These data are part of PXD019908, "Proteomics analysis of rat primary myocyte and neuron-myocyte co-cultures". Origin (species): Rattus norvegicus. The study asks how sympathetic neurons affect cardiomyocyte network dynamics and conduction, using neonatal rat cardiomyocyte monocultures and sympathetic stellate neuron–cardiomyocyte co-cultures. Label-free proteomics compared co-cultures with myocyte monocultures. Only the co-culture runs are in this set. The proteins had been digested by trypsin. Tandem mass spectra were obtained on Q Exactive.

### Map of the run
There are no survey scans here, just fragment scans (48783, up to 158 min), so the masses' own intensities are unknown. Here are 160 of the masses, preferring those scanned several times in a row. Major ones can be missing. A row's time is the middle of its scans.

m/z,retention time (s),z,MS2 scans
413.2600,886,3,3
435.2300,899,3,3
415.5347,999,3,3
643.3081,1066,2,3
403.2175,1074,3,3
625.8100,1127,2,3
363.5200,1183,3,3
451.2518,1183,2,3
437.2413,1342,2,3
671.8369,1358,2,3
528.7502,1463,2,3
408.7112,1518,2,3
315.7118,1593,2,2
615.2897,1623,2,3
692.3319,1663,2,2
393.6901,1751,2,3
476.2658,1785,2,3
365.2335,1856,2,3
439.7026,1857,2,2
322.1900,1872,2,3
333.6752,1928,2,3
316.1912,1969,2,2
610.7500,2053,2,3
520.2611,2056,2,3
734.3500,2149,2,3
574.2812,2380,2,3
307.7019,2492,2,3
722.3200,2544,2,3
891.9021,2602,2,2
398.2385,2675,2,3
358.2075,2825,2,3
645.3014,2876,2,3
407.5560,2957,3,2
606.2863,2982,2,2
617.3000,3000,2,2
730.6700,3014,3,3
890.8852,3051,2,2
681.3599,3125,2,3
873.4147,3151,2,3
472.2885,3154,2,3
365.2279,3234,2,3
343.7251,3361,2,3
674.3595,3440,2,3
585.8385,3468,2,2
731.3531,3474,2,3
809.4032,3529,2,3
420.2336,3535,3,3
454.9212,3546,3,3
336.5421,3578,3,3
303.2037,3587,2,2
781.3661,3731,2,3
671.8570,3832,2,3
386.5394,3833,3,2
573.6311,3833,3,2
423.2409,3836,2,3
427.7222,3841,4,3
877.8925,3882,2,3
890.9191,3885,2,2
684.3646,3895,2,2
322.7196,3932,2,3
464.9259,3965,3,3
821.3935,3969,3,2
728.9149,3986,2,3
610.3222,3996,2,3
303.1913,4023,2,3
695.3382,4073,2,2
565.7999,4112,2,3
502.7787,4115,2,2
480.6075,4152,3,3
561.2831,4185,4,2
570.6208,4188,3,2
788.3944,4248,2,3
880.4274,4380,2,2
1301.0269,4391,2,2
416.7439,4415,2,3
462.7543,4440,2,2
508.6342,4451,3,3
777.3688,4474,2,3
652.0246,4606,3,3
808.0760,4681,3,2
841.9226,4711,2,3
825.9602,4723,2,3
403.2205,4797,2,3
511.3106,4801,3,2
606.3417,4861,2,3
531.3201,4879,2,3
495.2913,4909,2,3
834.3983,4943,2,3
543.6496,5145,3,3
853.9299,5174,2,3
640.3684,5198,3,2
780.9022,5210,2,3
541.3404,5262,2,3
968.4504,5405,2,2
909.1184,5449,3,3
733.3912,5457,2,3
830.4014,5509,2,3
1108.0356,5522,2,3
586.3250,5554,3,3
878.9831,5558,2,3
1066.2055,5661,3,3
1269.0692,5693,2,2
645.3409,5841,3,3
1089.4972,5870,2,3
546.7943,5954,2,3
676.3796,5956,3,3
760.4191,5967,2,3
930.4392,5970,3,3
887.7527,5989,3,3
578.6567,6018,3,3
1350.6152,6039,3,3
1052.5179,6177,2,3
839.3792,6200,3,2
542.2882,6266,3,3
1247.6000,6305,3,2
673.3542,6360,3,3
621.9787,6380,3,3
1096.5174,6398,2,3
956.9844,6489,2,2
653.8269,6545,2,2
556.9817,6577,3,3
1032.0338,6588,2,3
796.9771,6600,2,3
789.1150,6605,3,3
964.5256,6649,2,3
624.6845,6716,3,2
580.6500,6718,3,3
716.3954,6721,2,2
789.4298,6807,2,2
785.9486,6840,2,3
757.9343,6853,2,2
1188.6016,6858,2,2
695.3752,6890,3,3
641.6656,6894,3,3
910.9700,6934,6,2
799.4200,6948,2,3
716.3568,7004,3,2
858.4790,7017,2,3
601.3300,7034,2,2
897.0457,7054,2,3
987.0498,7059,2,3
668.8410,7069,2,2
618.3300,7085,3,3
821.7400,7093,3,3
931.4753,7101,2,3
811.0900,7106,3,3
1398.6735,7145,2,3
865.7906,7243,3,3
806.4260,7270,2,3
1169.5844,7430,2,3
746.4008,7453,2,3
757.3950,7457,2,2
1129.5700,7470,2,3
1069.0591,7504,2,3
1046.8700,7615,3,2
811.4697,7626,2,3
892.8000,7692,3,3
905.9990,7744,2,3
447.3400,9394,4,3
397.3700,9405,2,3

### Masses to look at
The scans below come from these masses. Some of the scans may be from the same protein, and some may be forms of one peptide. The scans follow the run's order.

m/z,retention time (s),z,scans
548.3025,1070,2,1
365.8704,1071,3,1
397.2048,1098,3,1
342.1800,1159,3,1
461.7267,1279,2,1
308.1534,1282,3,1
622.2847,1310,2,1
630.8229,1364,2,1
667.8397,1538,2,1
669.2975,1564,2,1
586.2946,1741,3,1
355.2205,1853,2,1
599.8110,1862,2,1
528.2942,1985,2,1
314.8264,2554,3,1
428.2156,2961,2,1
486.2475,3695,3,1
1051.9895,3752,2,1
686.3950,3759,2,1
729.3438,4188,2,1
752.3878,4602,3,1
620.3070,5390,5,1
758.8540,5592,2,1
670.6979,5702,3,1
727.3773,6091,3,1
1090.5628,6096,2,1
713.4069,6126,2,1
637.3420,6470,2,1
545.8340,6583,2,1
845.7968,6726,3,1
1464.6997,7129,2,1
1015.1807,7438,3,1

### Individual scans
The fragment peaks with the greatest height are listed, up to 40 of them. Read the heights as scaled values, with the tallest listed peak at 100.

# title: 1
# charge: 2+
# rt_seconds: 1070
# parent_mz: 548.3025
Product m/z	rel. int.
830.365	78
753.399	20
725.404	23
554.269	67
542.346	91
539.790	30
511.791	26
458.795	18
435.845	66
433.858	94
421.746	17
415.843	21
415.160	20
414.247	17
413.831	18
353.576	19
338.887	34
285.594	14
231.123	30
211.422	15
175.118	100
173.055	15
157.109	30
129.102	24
First choice: RPQGDKAPAR, good
From: Dystroglycan 1 (Dag1, F1M8K0)
Peak assignments:
y1 175.118
y4 414.247
y5 542.346
b5 554.269
b7 753.399
y1-H2O 157.109
a7 725.404
p-NH3²⁺ 539.790

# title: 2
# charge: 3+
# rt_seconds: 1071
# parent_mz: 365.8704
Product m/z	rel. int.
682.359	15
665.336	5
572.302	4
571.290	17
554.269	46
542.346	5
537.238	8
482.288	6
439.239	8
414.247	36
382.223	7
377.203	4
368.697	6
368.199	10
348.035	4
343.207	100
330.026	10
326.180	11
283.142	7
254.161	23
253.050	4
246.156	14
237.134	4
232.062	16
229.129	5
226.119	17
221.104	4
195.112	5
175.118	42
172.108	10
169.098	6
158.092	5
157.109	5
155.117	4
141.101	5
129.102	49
Same neutral mass as scan 1, in a different charge state and at about the same time. Shared peaks include scan 1's b5, y1, y4 and y5.
First choice: RPQGDKAPAR, firm
From: Dystroglycan 1 (Dag1, F1M8K0)
Peak assignments:
y1 175.118
y2 246.156
y3 343.207
y3²⁺ 172.108
y4 414.247
y5 542.346
b2 254.161
b3 382.223
b4 439.239
b5 554.269
b6 682.359
b7²⁺ 377.203
y1-H2O 157.109
y1-NH3 158.092
y2-NH3 229.129
y3-NH3 326.180
b2-NH3 237.134
b5-NH3 537.238
b6-NH3 665.336
b7-H2O²⁺ 368.199
b7-NH3²⁺ 368.697
internal-AP-CO 141.101
internal-AP 169.098
internal-PQ 226.119
internal-PQG 283.142

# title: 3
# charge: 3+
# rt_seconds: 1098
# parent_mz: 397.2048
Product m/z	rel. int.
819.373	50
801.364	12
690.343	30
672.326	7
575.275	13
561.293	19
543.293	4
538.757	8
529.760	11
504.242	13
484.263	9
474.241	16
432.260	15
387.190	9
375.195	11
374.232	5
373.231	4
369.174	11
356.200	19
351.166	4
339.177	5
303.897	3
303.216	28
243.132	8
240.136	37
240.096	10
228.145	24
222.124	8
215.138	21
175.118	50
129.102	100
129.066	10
First choice: IEKEEEEKR, firm
From: Golgi resident protein GCP60 (Acbd3, Q7TNY6)
Peak assignments:
y1 175.118
y2 303.216
y3 432.260
y4 561.293
y5 690.343
y6 819.373
y7²⁺ 474.241
y8²⁺ 538.757
b2 243.132
y4-H2O 543.293
y5-H2O 672.326
y6-H2O 801.364
y8-H2O²⁺ 529.760
a2 215.138

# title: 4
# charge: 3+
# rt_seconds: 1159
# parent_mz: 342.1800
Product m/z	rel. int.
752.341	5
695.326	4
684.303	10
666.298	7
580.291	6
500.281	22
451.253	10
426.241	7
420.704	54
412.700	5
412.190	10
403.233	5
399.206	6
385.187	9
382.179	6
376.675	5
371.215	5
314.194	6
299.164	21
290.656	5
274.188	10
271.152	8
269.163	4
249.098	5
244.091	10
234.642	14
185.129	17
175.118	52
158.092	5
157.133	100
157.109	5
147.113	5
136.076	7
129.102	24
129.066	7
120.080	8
First choice: AIAGDEHRR, firm
From: Serine/threonine-protein phosphatase 5 (Ppp5c, P53042)
Peak assignments:
y1 175.118
y3²⁺ 234.642
y4²⁺ 299.164
y6²⁺ 385.187
y7²⁺ 420.704
b2 185.129
y1-H2O 157.109
y1-NH3 158.092
y2-NH3 314.194
y3-NH3 451.253
y4-NH3 580.291
y6-NH3 752.341
y6-NH3²⁺ 376.675
y7-NH3²⁺ 412.190
a2 157.133
internal-AG 129.066
internal-AGD 244.091

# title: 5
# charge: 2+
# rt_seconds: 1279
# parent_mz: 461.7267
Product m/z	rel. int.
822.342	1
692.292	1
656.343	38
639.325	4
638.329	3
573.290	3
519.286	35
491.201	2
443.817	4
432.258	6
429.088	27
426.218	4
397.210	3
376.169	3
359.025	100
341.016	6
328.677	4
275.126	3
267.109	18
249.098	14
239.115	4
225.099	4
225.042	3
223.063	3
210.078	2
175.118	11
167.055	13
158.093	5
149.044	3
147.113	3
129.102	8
First choice: [Acetyl]-SHHSSGLR, firm
From: Peripherin (Prph, P21807)
Peak assignments:
y1 175.118
y4 432.258
y5 519.286
y6 656.343
y6²⁺ 328.677
y7²⁺ 397.210
b2 267.109
b4 491.201
y1-NH3 158.093
y6-H2O 638.329
y6-NH3 639.325
b2-H2O 249.098
a2 239.115
a3 376.169
internal-HS 225.099
internal-HH 275.126

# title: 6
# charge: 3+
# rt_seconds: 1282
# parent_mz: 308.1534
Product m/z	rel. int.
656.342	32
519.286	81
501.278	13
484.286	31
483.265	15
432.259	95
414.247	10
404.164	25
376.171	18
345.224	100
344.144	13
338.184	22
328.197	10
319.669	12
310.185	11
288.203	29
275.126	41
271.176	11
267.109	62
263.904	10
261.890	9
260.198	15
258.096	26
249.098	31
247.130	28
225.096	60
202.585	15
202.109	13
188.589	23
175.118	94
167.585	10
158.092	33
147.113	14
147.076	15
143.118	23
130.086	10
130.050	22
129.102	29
The same neutral mass as scan 5, at another charge and at about the same time. Recurring here: that scan's b2, y1, y4, y5 and y6.
First choice: [Acetyl]-SHHSSGLR, firm
From: Peripherin (Prph, P21807)
Peak assignments:
y1 175.118
y2 288.203
y3 345.224
y4 432.259
y5 519.286
y6 656.342
b1 130.050
b2 267.109
b3 404.164
b3²⁺ 202.585
y1-NH3 158.092
y2-NH3 271.176
y3-NH3 328.197
y4-H2O 414.247
y5-H2O 501.278
y6-H2O²⁺ 319.669
b2-H2O 249.098
a3 376.171
internal-HS 225.096
internal-HH-CO 247.130
internal-HH 275.126

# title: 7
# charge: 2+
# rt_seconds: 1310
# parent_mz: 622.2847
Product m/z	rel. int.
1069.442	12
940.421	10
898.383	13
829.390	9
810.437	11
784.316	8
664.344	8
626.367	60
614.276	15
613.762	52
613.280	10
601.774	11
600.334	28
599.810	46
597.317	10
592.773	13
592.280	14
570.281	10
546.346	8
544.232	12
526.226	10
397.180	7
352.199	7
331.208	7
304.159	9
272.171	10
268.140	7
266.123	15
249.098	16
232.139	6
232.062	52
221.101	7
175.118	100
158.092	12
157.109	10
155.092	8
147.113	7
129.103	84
First choice: [Gln->pyro-Glu]-QREEEERER, firm
From: Golgi resident protein GCP60 (Acbd3, Q7TNY6)
Peak assignments:
y1 175.118
y2 304.159
b2 268.140
b3 397.180
b4 526.226
b6 784.316
b7 940.421
b8 1069.442
y1-H2O 157.109
y1-NH3 158.092
y6-H2O 829.390
p-H2O²⁺ 613.280
p-NH3²⁺ 613.762
internal-REEE 544.232

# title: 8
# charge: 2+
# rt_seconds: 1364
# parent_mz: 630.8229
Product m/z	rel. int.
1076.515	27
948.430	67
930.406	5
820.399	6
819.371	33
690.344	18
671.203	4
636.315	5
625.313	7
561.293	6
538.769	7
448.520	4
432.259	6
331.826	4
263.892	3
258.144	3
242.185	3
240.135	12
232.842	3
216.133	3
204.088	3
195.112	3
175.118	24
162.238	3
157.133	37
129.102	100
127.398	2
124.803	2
First choice: ALKEEEEKER, firm
From: Ribonucleoside-diphosphate reductase (Rrm1, A0A8I5Y915)
Peak assignments:
y1 175.118
y3 432.259
y4 561.293
y5 690.344
y6 819.371
y7 948.430
y8 1076.515
y8²⁺ 538.769
y7-H2O 930.406
a2 157.133
internal-KE-H2O 240.135
internal-LK 242.185
internal-KE 258.144

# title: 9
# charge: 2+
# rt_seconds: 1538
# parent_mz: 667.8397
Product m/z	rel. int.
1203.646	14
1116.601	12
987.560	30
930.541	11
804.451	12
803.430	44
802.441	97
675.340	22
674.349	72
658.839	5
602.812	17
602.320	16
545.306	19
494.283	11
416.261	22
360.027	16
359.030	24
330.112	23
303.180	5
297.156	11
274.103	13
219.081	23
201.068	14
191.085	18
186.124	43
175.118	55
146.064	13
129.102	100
First choice: MSEGKKEELQR, firm
From: Endoplasmic reticulum resident protein 29 (Erp29, P52555)
Peak assignments:
y1 175.118
y2 303.180
y3 416.261
y4 545.306
y5 674.349
y6 802.441
y7 930.541
y8 987.560
y8²⁺ 494.283
y9 1116.601
y10 1203.646
y10²⁺ 602.320
b2 219.081
b2-H2O 201.068
b3-H2O 330.112
a2 191.085
p-H2O²⁺ 658.839
internal-GK 186.124
internal-SEG 274.103

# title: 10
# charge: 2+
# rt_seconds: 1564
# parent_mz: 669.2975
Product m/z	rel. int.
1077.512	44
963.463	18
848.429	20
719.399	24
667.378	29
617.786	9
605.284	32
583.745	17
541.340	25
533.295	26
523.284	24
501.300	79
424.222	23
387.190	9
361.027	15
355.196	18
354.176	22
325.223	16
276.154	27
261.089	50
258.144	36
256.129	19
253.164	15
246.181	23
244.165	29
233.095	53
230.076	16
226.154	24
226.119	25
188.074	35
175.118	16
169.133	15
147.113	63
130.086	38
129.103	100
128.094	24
First choice: MENDESVKEEK, firm
From: Myelin expression factor 2 (Myef2, A0A0G2K402)
Peak assignments:
y1 147.113
y2 276.154
y4 533.295
y6 719.399
y7 848.429
y8 963.463
y9 1077.512
b2 261.089
y1-H2O 129.103
y1-NH3 130.086
y2-H2O 258.144
y3-H2O 387.190
a2 233.095

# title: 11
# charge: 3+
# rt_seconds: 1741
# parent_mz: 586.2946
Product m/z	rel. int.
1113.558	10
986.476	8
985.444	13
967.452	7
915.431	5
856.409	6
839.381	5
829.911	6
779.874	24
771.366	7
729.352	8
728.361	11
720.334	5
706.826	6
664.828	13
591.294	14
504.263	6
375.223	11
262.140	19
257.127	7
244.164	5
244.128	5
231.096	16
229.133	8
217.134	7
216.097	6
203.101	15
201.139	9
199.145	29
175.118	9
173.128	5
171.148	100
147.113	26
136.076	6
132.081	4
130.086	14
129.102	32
First choice: VVTESQKEQHSELDK, firm
From: Peripherin (Prph, P21807)
Peak assignments:
y1 147.113
y2 262.140
y3 375.223
y4 504.263
y5 591.294
y6 728.361
y7 856.409
y8 985.444
y9 1113.558
y11²⁺ 664.828
y12²⁺ 729.352
y13²⁺ 779.874
b2 199.145
y1-H2O 129.102
y1-NH3 130.086
y2-H2O 244.128
y7-NH3 839.381
y8-H2O 967.452
y12-H2O²⁺ 720.334
y13-NH3²⁺ 771.366
a2 171.148
internal-TE-CO 203.101
internal-SQ 216.097
internal-TE 231.096

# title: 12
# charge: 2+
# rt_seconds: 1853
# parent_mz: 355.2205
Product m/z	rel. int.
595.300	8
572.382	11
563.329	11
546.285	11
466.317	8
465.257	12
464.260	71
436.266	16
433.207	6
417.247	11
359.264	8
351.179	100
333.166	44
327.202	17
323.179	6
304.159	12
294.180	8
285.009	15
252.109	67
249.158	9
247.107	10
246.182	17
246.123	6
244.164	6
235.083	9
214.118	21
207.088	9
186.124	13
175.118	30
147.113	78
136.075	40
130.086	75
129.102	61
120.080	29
First choice: GVHGLVK, good
From: Carboxypeptidase D (Cpd, Q9JHW1)
Peak assignments:
y1 147.113
y2 246.182
y3 359.264
b4 351.179
b5 464.260
b6 563.329
y1-NH3 130.086
b4-H2O 333.166
a2 129.102
a5 436.266

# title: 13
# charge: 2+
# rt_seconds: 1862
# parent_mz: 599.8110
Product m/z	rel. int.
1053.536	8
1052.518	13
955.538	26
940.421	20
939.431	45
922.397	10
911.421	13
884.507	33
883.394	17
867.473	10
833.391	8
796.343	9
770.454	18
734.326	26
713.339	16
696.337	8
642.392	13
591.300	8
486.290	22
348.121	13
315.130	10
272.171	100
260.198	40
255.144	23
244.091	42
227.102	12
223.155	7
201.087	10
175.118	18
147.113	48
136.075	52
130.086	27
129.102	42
First choice: GGEANQRPELK, firm
From: Dystroglycan 1 (Dag1, F1M8K0)
Peak assignments:
y1 147.113
y2 260.198
y4 486.290
y5 642.392
y6 770.454
y7 884.507
y8 955.538
b3 244.091
b4 315.130
b7 713.339
b9 939.431
b10 1052.518
y1-H2O 129.102
y1-NH3 130.086
y7-NH3 867.473
b9-NH3 922.397
p-NH3²⁺ 591.300
internal-EA 201.087
internal-PE 227.102

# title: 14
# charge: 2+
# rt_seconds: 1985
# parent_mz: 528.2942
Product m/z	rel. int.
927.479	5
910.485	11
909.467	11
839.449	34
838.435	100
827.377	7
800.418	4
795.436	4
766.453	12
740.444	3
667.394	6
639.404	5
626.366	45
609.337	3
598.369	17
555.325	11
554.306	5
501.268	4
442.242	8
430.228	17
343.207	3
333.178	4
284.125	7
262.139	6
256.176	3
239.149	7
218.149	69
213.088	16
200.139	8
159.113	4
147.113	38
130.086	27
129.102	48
First choice: VRGELAPDAK, firm
From: Galectin-1 (Lgals1, P11762)
Peak assignments:
y1 147.113
y2 218.149
y3 333.178
y4 430.228
y5 501.268
y8 800.418
b2 256.176
b4 442.242
b5 555.325
b6 626.366
b8 838.435
b9 909.467
y1-H2O 129.102
y1-NH3 130.086
y2-H2O 200.139
b2-NH3 239.149
b6-NH3 609.337
a6 598.369
internal-PD 213.088
internal-APD 284.125

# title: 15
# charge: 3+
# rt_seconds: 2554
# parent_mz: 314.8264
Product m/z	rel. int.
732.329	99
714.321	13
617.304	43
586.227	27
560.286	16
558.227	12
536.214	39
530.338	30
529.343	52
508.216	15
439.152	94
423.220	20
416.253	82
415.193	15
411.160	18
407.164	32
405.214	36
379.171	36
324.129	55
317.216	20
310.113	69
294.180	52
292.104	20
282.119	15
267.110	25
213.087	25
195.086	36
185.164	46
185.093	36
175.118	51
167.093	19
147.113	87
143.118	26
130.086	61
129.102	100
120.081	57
First choice: LPDGHEFK, firm
From: Galectin-1 (Lgals1, P11762)
Peak assignments:
y1 147.113
y2 294.180
y3 423.220
y4 560.286
y5 617.304
y6 732.329
y7²⁺ 415.193
y1-H2O 129.102
y1-NH3 130.086
y3-H2O 405.214
y6-H2O 714.321
internal-DGH 310.113
internal-GHE 324.129
internal-PDGH 407.164
internal-DGHE 439.152
imm F 120.081

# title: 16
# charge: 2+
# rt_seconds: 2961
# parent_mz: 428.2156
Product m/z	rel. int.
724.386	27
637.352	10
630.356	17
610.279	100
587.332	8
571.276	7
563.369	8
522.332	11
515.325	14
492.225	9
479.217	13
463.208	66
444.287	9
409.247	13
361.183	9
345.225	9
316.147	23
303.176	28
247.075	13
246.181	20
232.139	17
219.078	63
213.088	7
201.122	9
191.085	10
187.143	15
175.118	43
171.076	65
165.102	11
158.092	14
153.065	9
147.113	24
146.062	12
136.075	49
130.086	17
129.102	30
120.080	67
First choice: MSDIYVK, firm
From: Myoferlin (Myof, A0ABK0LPZ8)
Peak assignments:
y1 147.113
y2 246.181
y3 409.247
y4 522.332
y5 637.352
y6 724.386
b2 219.078
y1-H2O 129.102
y1-NH3 130.086
a2 191.085
internal-SDIY 479.217
imm Y 136.075

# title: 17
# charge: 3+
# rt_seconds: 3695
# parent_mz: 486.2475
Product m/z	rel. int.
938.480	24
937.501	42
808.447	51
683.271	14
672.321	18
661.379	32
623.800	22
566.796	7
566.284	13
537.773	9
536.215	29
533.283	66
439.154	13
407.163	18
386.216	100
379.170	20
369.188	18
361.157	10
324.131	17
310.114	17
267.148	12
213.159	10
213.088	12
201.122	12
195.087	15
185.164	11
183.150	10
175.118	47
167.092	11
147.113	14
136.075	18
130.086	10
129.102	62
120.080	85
Relative to scan 15, the neutral mass is about 514.26 Da heavier. Shifted by that mass, divided by the ion's charge: scan 15's y1 to 661.379 (y5 here), y2 to 808.447 (y6 here), y3 to 937.501 (y7 here), y7²⁺ to 672.321 (y11²⁺ here).
First choice: LPDGHEFKFPNR, firm
From: Galectin-1 (Lgals1, P11762)
Peak assignments:
y1 175.118
y3 386.216
y4 533.283
y4²⁺ 267.148
y5 661.379
y6 808.447
y7 937.501
y8²⁺ 537.773
y9²⁺ 566.284
y10²⁺ 623.800
y11²⁺ 672.321
y3-NH3 369.188
a2 183.150
internal-GH-CO 167.092
internal-GH 195.087
internal-PD 213.088
internal-DGH 310.114
internal-GHE 324.131
internal-DGHE 439.154
imm F 120.080

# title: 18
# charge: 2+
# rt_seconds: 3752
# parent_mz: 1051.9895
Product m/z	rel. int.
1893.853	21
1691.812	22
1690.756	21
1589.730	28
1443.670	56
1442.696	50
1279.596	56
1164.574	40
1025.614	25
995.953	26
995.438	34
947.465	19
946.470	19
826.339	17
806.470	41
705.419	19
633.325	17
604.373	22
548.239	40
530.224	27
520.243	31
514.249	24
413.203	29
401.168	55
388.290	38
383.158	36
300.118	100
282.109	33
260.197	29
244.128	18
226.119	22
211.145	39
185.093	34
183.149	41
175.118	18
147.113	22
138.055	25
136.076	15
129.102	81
First choice: IPSDTFYDNEDTTTDKLK, firm
From: Dystroglycan 1 (Dag1, F1M8K0)
Peak assignments:
y1 147.113
y2 260.197
y3 388.290
y5 604.373
y6 705.419
y7 806.470
y10 1164.574
y11 1279.596
y13 1589.730
y14 1690.756
y17²⁺ 995.438
b2 211.145
b4 413.203
b5 514.249
y1-H2O 129.102
a2 183.149
internal-PSD-H2O 282.109
internal-PSD 300.118
internal-PSDT 401.168
internal-PSDTF 548.239
imm Y 136.076

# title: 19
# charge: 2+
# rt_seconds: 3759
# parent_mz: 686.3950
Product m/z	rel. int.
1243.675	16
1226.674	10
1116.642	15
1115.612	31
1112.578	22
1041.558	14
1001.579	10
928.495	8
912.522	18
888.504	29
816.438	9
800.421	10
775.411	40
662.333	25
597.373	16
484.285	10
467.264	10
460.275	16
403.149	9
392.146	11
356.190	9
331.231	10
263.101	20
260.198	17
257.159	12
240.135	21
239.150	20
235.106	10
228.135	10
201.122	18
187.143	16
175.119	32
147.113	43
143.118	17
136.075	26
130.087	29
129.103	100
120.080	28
First choice: KQNLILSDEAIK, firm
From: MIA SH3 domain ER export factor 3 (Mia3, A0ABK0LMS4)
Peak assignments:
y1 147.113
y2 260.198
y3 331.231
y4 460.275
y6 662.333
y7 775.411
y8 888.504
y9 1001.579
y10 1115.612
y11 1243.675
b2 257.159
b4 484.285
b5 597.373
b8 912.522
b9 1041.558
b10 1112.578
y1-H2O 129.103
y1-NH3 130.087
y11-NH3 1226.674
b2-H2O 239.150
b2-NH3 240.135
b4-NH3 467.264
internal-LS 201.122
internal-NL 228.135
internal-QNL 356.190

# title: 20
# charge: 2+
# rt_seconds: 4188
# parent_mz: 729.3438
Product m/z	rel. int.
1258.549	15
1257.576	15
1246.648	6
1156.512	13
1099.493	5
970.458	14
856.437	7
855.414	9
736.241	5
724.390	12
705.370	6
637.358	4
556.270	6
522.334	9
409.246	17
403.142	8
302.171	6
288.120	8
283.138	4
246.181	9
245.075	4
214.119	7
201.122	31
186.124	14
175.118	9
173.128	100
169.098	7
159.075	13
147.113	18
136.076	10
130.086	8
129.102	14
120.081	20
Compared with scan 16, the neutral mass is about 602.26 Da heavier. Shared peaks include that scan's y1, y2, y3, y4, y5 and y6.
First choice: SITGEDMSDIYVK, firm
From: Myoferlin (Myof, A0ABK0LPZ8)
Peak assignments:
y1 147.113
y2 246.181
y3 409.246
y4 522.334
y5 637.358
y6 724.390
y7 855.414
y8 970.458
y9 1099.493
y10 1156.512
y11 1257.576
b2 201.122
b3 302.171
y1-H2O 129.102
y1-NH3 130.086
a2 173.128
internal-TG 159.075
internal-ED 245.075
internal-TGE 288.120
imm Y 136.076

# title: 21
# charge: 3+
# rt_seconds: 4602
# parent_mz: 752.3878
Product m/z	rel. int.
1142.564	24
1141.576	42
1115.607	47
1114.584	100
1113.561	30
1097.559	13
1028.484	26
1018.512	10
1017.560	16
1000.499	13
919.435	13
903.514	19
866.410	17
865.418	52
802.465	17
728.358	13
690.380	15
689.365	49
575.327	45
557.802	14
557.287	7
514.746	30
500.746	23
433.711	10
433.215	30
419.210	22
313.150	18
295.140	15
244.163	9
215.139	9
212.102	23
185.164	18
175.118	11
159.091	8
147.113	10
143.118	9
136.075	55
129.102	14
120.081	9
First choice: VIEDRDHYIPNTINPVFGR, firm
From: Myoferlin (Myof, A0ABK0LPZ8)
Peak assignments:
y1 175.118
y5 575.327
y6 689.365
y7 802.465
y8 903.514
y9 1017.560
y10 1114.584
y10²⁺ 557.802
b6 728.358
b7 865.418
b7²⁺ 433.215
b8 1028.484
b8²⁺ 514.746
b9 1141.576
y10-NH3 1097.559
a2 185.164
internal-PN 212.102
internal-TI 215.139
internal-PNT-H2O 295.140
internal-PNT 313.150
imm F 120.081
imm Y 136.075

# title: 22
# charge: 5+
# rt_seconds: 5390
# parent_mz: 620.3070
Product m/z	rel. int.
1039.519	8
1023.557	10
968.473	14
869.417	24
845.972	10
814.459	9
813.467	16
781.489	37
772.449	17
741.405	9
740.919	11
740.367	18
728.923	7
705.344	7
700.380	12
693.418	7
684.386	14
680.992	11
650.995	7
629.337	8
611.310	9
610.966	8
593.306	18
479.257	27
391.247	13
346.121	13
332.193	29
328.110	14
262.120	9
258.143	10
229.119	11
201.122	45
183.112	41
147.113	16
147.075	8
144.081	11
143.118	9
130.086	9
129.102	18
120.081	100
First choice: EVLADRPLFPHVLC[Carbamidomethyl]HNC[Carbamidomethyl]AVEFNFGQK, good
From: Heterogeneous nuclear ribonucleoprotein U (Hnrnpu, Q6IMY8)
Peak assignments:
y1 147.113
y3 332.193
y4 479.257
y5 593.306
y6 740.367
y7 869.417
y8 968.473
y9 1039.519
b2 229.119
y1-H2O 129.102
y1-NH3 130.086
y2-NH3 258.143
b9-H2O 1023.557
b11-H2O²⁺ 629.337
a2 201.122
internal-FN 262.120
internal-NC[Carbamidomethyl]A 346.121
imm F 120.081

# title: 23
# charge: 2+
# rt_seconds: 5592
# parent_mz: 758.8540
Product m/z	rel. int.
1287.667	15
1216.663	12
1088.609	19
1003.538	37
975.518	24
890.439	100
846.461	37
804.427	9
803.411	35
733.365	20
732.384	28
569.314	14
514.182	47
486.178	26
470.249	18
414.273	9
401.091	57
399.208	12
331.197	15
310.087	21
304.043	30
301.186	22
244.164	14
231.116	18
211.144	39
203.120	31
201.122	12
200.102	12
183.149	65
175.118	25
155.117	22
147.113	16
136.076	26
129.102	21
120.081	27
First choice: C[Pyro-carbamidomethyl]C[Carbamidomethyl]PLLSAYVASHR, good
From: Golgi resident protein GCP60 (Acbd3, Q7TNY6)
Peak assignments:
y1 175.118
y3 399.208
y4 470.249
y5 569.314
y6 732.384
y7 803.411
y8 890.439
y9 1003.538
b2 304.043
b3 401.091
b4 514.182
internal-PL-CO 183.149
internal-LS 201.122
internal-PL 211.144
imm Y 136.076

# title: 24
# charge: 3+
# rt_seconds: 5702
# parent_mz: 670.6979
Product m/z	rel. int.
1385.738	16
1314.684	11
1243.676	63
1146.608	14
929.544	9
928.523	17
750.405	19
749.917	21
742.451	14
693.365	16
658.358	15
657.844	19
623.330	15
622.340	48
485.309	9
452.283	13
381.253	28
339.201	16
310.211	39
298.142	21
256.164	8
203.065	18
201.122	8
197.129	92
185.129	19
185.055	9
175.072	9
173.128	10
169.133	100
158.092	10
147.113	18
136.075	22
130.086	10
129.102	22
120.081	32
First choice: DSLPVIAAPSMWTRPQIK, firm
From: Golgi resident protein GCP60 (Acbd3, Q7TNY6)
Peak assignments:
y1 147.113
y4 485.309
y6 742.451
y7 928.523
y9 1146.608
y10 1243.676
y10²⁺ 622.340
y11 1314.684
y11²⁺ 657.844
y12 1385.738
y12²⁺ 693.365
y13²⁺ 749.917
b2 203.065
y1-H2O 129.102
y1-NH3 130.086
b2-H2O 185.055
b3-H2O 298.142
a2 175.072
internal-PV-CO 169.133
internal-SL-CO 173.128
internal-IA 185.129
internal-PV 197.129
internal-SL 201.122
internal-IAA 256.164
internal-LPV 310.211
internal-PQI 339.201
internal-PVIAA 452.283

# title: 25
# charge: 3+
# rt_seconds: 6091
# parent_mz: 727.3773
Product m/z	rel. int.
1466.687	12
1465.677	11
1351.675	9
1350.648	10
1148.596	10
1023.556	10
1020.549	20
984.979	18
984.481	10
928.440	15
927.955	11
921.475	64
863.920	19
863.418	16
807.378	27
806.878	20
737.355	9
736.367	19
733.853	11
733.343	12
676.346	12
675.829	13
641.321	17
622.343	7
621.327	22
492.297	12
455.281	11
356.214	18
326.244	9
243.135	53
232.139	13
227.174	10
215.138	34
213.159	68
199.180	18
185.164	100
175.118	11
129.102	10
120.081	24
First choice: VIIELFDSDQVGKDEFLGR, firm
From: Myoferlin (Myof, A0ABK0LPZ8)
Peak assignments:
y1 175.118
y2 232.139
y4 492.297
y5 621.327
y6 736.367
y8 921.475
y9 1020.549
y10 1148.596
y12 1350.648
y12²⁺ 675.829
y13 1465.677
y13²⁺ 733.343
y14²⁺ 806.878
y15²⁺ 863.418
y16²⁺ 927.955
y17²⁺ 984.481
b2 213.159
b3 326.244
b4 455.281
a2 185.164
internal-II-CO 199.180
internal-II 227.174
internal-IIE 356.214
imm F 120.081
y14²⁺ 13C 807.378
y15²⁺ 13C 863.920
y17²⁺ 13C 984.979
y13 13C 1466.687

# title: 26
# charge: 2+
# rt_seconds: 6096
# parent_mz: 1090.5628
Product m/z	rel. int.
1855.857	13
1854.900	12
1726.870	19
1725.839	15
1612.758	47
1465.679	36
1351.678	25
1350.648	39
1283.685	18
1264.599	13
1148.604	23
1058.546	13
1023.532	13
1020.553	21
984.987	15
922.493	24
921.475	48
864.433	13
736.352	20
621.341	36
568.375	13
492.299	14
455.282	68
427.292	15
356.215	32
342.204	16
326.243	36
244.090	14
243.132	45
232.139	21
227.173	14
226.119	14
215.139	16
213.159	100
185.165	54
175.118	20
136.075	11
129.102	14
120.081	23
The same neutral mass as scan 25, at another charge and at about the same time. Recurring here: scan 25's y4, y5, y6, y8, y9, y10, y12 and y13.
First choice: VIIELFDSDQVGKDEFLGR, firm
From: Myoferlin (Myof, A0ABK0LPZ8)
Peak assignments:
y1 175.118
y2 232.139
y4 492.299
y5 621.341
y6 736.352
y8 921.475
y9 1020.553
y10 1148.604
y12 1350.648
y13 1465.679
y14 1612.758
y15 1725.839
y16 1854.900
b2 213.159
b3 326.243
b4 455.282
b5 568.375
a2 185.165
a4 427.292
internal-IE-CO 215.139
internal-II 227.173
internal-IE 243.132
internal-DQ 244.090
internal-IIE 356.215
imm F 120.081

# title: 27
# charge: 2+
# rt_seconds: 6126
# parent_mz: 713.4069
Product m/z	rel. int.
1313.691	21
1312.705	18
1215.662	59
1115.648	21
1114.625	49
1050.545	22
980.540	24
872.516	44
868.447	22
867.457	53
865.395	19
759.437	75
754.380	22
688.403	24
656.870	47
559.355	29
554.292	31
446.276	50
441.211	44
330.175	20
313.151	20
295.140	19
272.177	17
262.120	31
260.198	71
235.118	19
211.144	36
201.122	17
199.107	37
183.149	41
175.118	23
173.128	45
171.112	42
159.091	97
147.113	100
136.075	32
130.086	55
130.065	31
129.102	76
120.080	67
First choice: IPTNQLAELWLK, firm
From: Myoferlin (Myof, A0ABK0LPZ8)
Peak assignments:
y1 147.113
y2 260.198
y3 446.276
y4 559.355
y5 688.403
y6 759.437
y7 872.516
y9 1114.625
y10 1215.662
y11²⁺ 656.870
b2 211.144
b5 554.292
b8 867.457
b9 980.540
y1-H2O 129.102
y1-NH3 130.086
a2 183.149
internal-PT-CO 171.112
internal-PT 199.107
internal-PTN-H2O 295.140
internal-PTN 313.151
internal-PTNQ 441.211
imm W 159.091

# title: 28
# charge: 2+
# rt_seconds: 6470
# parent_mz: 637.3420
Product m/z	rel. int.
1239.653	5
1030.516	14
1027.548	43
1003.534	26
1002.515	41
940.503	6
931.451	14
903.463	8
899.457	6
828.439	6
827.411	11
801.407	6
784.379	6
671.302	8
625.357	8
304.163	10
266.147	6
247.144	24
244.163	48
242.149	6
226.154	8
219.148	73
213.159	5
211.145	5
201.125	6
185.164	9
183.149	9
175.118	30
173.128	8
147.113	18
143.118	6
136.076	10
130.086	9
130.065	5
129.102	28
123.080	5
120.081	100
First choice: FVSISDLFVPK with a sodium ion in place of a proton (+21.982 Da); the site is not settled, good
From: Rab GDP dissociation inhibitor beta (Gdi2, P50399)
Peak assignments:
y1 147.113
y2 244.163
y7 827.411
y8 940.503
y9 1027.548
b2 247.144
b6 671.302
b7 784.379
b8 931.451
b9 1030.516
y1-H2O 129.102
y1-NH3 130.086
y2-H2O 226.154
a2 219.148
imm F 120.081

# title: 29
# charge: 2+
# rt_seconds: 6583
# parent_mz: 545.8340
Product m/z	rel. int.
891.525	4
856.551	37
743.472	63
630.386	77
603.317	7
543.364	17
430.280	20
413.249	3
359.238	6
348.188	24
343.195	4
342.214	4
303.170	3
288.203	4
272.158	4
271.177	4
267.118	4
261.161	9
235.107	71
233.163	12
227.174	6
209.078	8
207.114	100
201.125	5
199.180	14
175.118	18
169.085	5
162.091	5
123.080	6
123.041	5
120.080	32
First choice: SFLLSLAALR, firm
From: 5'-3' exonuclease PLD3 (Pld3, Q5FVH2)
Peak assignments:
y1 175.118
y2 288.203
y3 359.238
y4 430.280
y5 543.364
y6 630.386
y7 743.472
y8 856.551
b2 235.107
b3 348.188
y2-NH3 271.177
y3-NH3 342.214
y4-NH3 413.249
a2 207.114
internal-LL-CO 199.180
internal-LL 227.174
internal-FL-CO 233.163
internal-FL 261.161
internal-SLA 272.158
internal-SLAA 343.195
imm F 120.080

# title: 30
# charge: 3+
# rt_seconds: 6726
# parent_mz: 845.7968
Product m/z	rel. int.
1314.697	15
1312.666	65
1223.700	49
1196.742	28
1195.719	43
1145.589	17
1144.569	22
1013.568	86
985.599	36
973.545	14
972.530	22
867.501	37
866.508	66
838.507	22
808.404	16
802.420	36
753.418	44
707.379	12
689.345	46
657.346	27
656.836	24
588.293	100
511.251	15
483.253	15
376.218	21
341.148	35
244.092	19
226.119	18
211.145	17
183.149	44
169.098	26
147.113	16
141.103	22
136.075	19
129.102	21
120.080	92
First choice: ERPISLGIFPLPAGDGLLTPDTQK, good
From: C-Jun-amino-terminal kinase-interacting protein 4 (Spag9, A0A0G2K6E8)
Peak assignments:
y1 147.113
y3 376.218
y5 588.293
y6 689.345
y7 802.420
y9 972.530
y11 1144.569
y13 1312.666
y13²⁺ 656.836
b7 753.418
b8 866.508
b9 1013.568
b11 1223.700
y1-H2O 129.102
a8 838.507
internal-PA-CO 141.103
internal-PA 169.098
internal-PAG 226.119
internal-AGD 244.092
internal-PAGDGL 511.251
imm F 120.080

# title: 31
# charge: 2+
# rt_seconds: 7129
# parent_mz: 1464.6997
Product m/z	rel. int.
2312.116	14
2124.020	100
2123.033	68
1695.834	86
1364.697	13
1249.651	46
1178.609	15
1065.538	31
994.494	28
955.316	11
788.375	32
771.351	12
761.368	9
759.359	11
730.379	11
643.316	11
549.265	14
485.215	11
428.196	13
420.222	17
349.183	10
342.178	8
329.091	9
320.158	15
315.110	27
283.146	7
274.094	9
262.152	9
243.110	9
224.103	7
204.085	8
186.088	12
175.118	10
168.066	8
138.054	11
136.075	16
First choice: GQGVYLGMPGC[Carbamidomethyl]LPAYDALAGQFIEASSR, firm
From: Endoplasmic reticulum resident protein 29 (Erp29, P52555)
Peak assignments:
y1 175.118
y2 262.152
y3 349.183
y4 420.222
y5 549.265
y9 994.494
y10 1065.538
y11 1178.609
y12 1249.651
y13 1364.697
y16 1695.834
y20 2123.033
b2 186.088
b3 243.110
b4 342.178
b8-H2O 788.375
internal-PGC[Carbamidomethyl]L 428.196
imm Y 136.075
y20 13C 2124.020

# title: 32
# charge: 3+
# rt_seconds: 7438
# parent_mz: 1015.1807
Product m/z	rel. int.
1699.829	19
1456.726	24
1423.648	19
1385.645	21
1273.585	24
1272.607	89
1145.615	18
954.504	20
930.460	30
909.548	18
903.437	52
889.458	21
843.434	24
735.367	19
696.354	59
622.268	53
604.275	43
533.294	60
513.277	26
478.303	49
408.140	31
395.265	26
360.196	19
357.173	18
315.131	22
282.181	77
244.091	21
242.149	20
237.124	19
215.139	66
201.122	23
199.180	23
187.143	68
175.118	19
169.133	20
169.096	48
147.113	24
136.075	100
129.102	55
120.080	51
First choice: no peptide assigned

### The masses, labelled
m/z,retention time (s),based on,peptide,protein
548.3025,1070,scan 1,RPQGDKAPAR,Dag1
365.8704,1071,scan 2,RPQGDKAPAR,Dag1
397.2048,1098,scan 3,IEKEEEEKR,Acbd3
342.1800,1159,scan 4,AIAGDEHRR,Ppp5c
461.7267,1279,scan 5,[Acetyl]-SHHSSGLR,Prph
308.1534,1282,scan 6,[Acetyl]-SHHSSGLR,Prph
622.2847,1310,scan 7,[Gln->pyro-Glu]-QREEEERER,Acbd3
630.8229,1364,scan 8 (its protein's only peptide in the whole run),ALKEEEEKER,Rrm1 (rests on one peptide)
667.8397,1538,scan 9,MSEGKKEELQR,Erp29
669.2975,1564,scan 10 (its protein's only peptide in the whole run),MENDESVKEEK,Myef2 (rests on one peptide)
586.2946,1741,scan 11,VVTESQKEQHSELDK,Prph
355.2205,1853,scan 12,GVHGLVK,Cpd
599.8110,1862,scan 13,GGEANQRPELK,Dag1
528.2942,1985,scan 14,VRGELAPDAK,Lgals1
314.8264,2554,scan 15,LPDGHEFK,Lgals1
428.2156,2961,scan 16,MSDIYVK,Myof
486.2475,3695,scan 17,LPDGHEFKFPNR,Lgals1
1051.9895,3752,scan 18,IPSDTFYDNEDTTTDKLK,Dag1
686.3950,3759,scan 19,KQNLILSDEAIK,Mia3
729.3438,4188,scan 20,SITGEDMSDIYVK,Myof
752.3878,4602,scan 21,VIEDRDHYIPNTINPVFGR,Myof
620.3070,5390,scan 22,EVLADRPLFPHVLC[Carbamidomethyl]HNC[Carbamidomethyl]AVEFNFGQK,Hnrnpu
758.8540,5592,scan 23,C[Pyro-carbamidomethyl]C[Carbamidomethyl]PLLSAYVASHR,Acbd3
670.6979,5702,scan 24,DSLPVIAAPSMWTRPQIK,Acbd3
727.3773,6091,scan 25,VIIELFDSDQVGKDEFLGR,Myof
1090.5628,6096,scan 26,VIIELFDSDQVGKDEFLGR,Myof
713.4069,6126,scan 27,IPTNQLAELWLK,Myof
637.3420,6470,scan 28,FVSISDLFVPK with a sodium ion in place of a proton (+21.982 Da); the site is not settled,Gdi2
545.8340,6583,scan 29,SFLLSLAALR,Pld3
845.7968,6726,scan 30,ERPISLGIFPLPAGDGLLTPDTQK,Spag9
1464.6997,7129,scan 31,GQGVYLGMPGC[Carbamidomethyl]LPAYDALAGQFIEASSR,Erp29
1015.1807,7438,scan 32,unknown,-

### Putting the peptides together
- Scans 1, 2, 13 and 18: 3 peptides of Dystroglycan 1 (Dag1, F1M8K0). These scans cover residues 488-498, 516-533 and 596-605 of its 893 residues.
- Scans 3, 7, 23 and 24: 4 peptides of Golgi resident protein GCP60 (Acbd3, Q7TNY6). These scans cover residues 165-186, 195-203 and 361-378 of its 526 residues.
- Scans 5, 6 and 11: 2 peptides of Peripherin (Prph, P21807). These scans cover residues 2-9 and 448-462 of its 468 residues.
- Scans 9 and 31: 2 peptides of Endoplasmic reticulum resident protein 29 (Erp29, P52555). These scans cover residues 147-174 and 232-242 of its 260 residues.
- Scans 14, 15 and 17: 3 peptides of Galectin-1 (Lgals1, P11762). These scans cover residues 20-29 and 101-112 of its 135 residues.
- Scans 16, 20, 21, 25, 26 and 27: 5 peptides of Myoferlin (Myof, A0ABK0LPZ8). These scans cover residues 682-693, 1211-1229, 1605-1623 and 1825-1837 of its 2080 residues.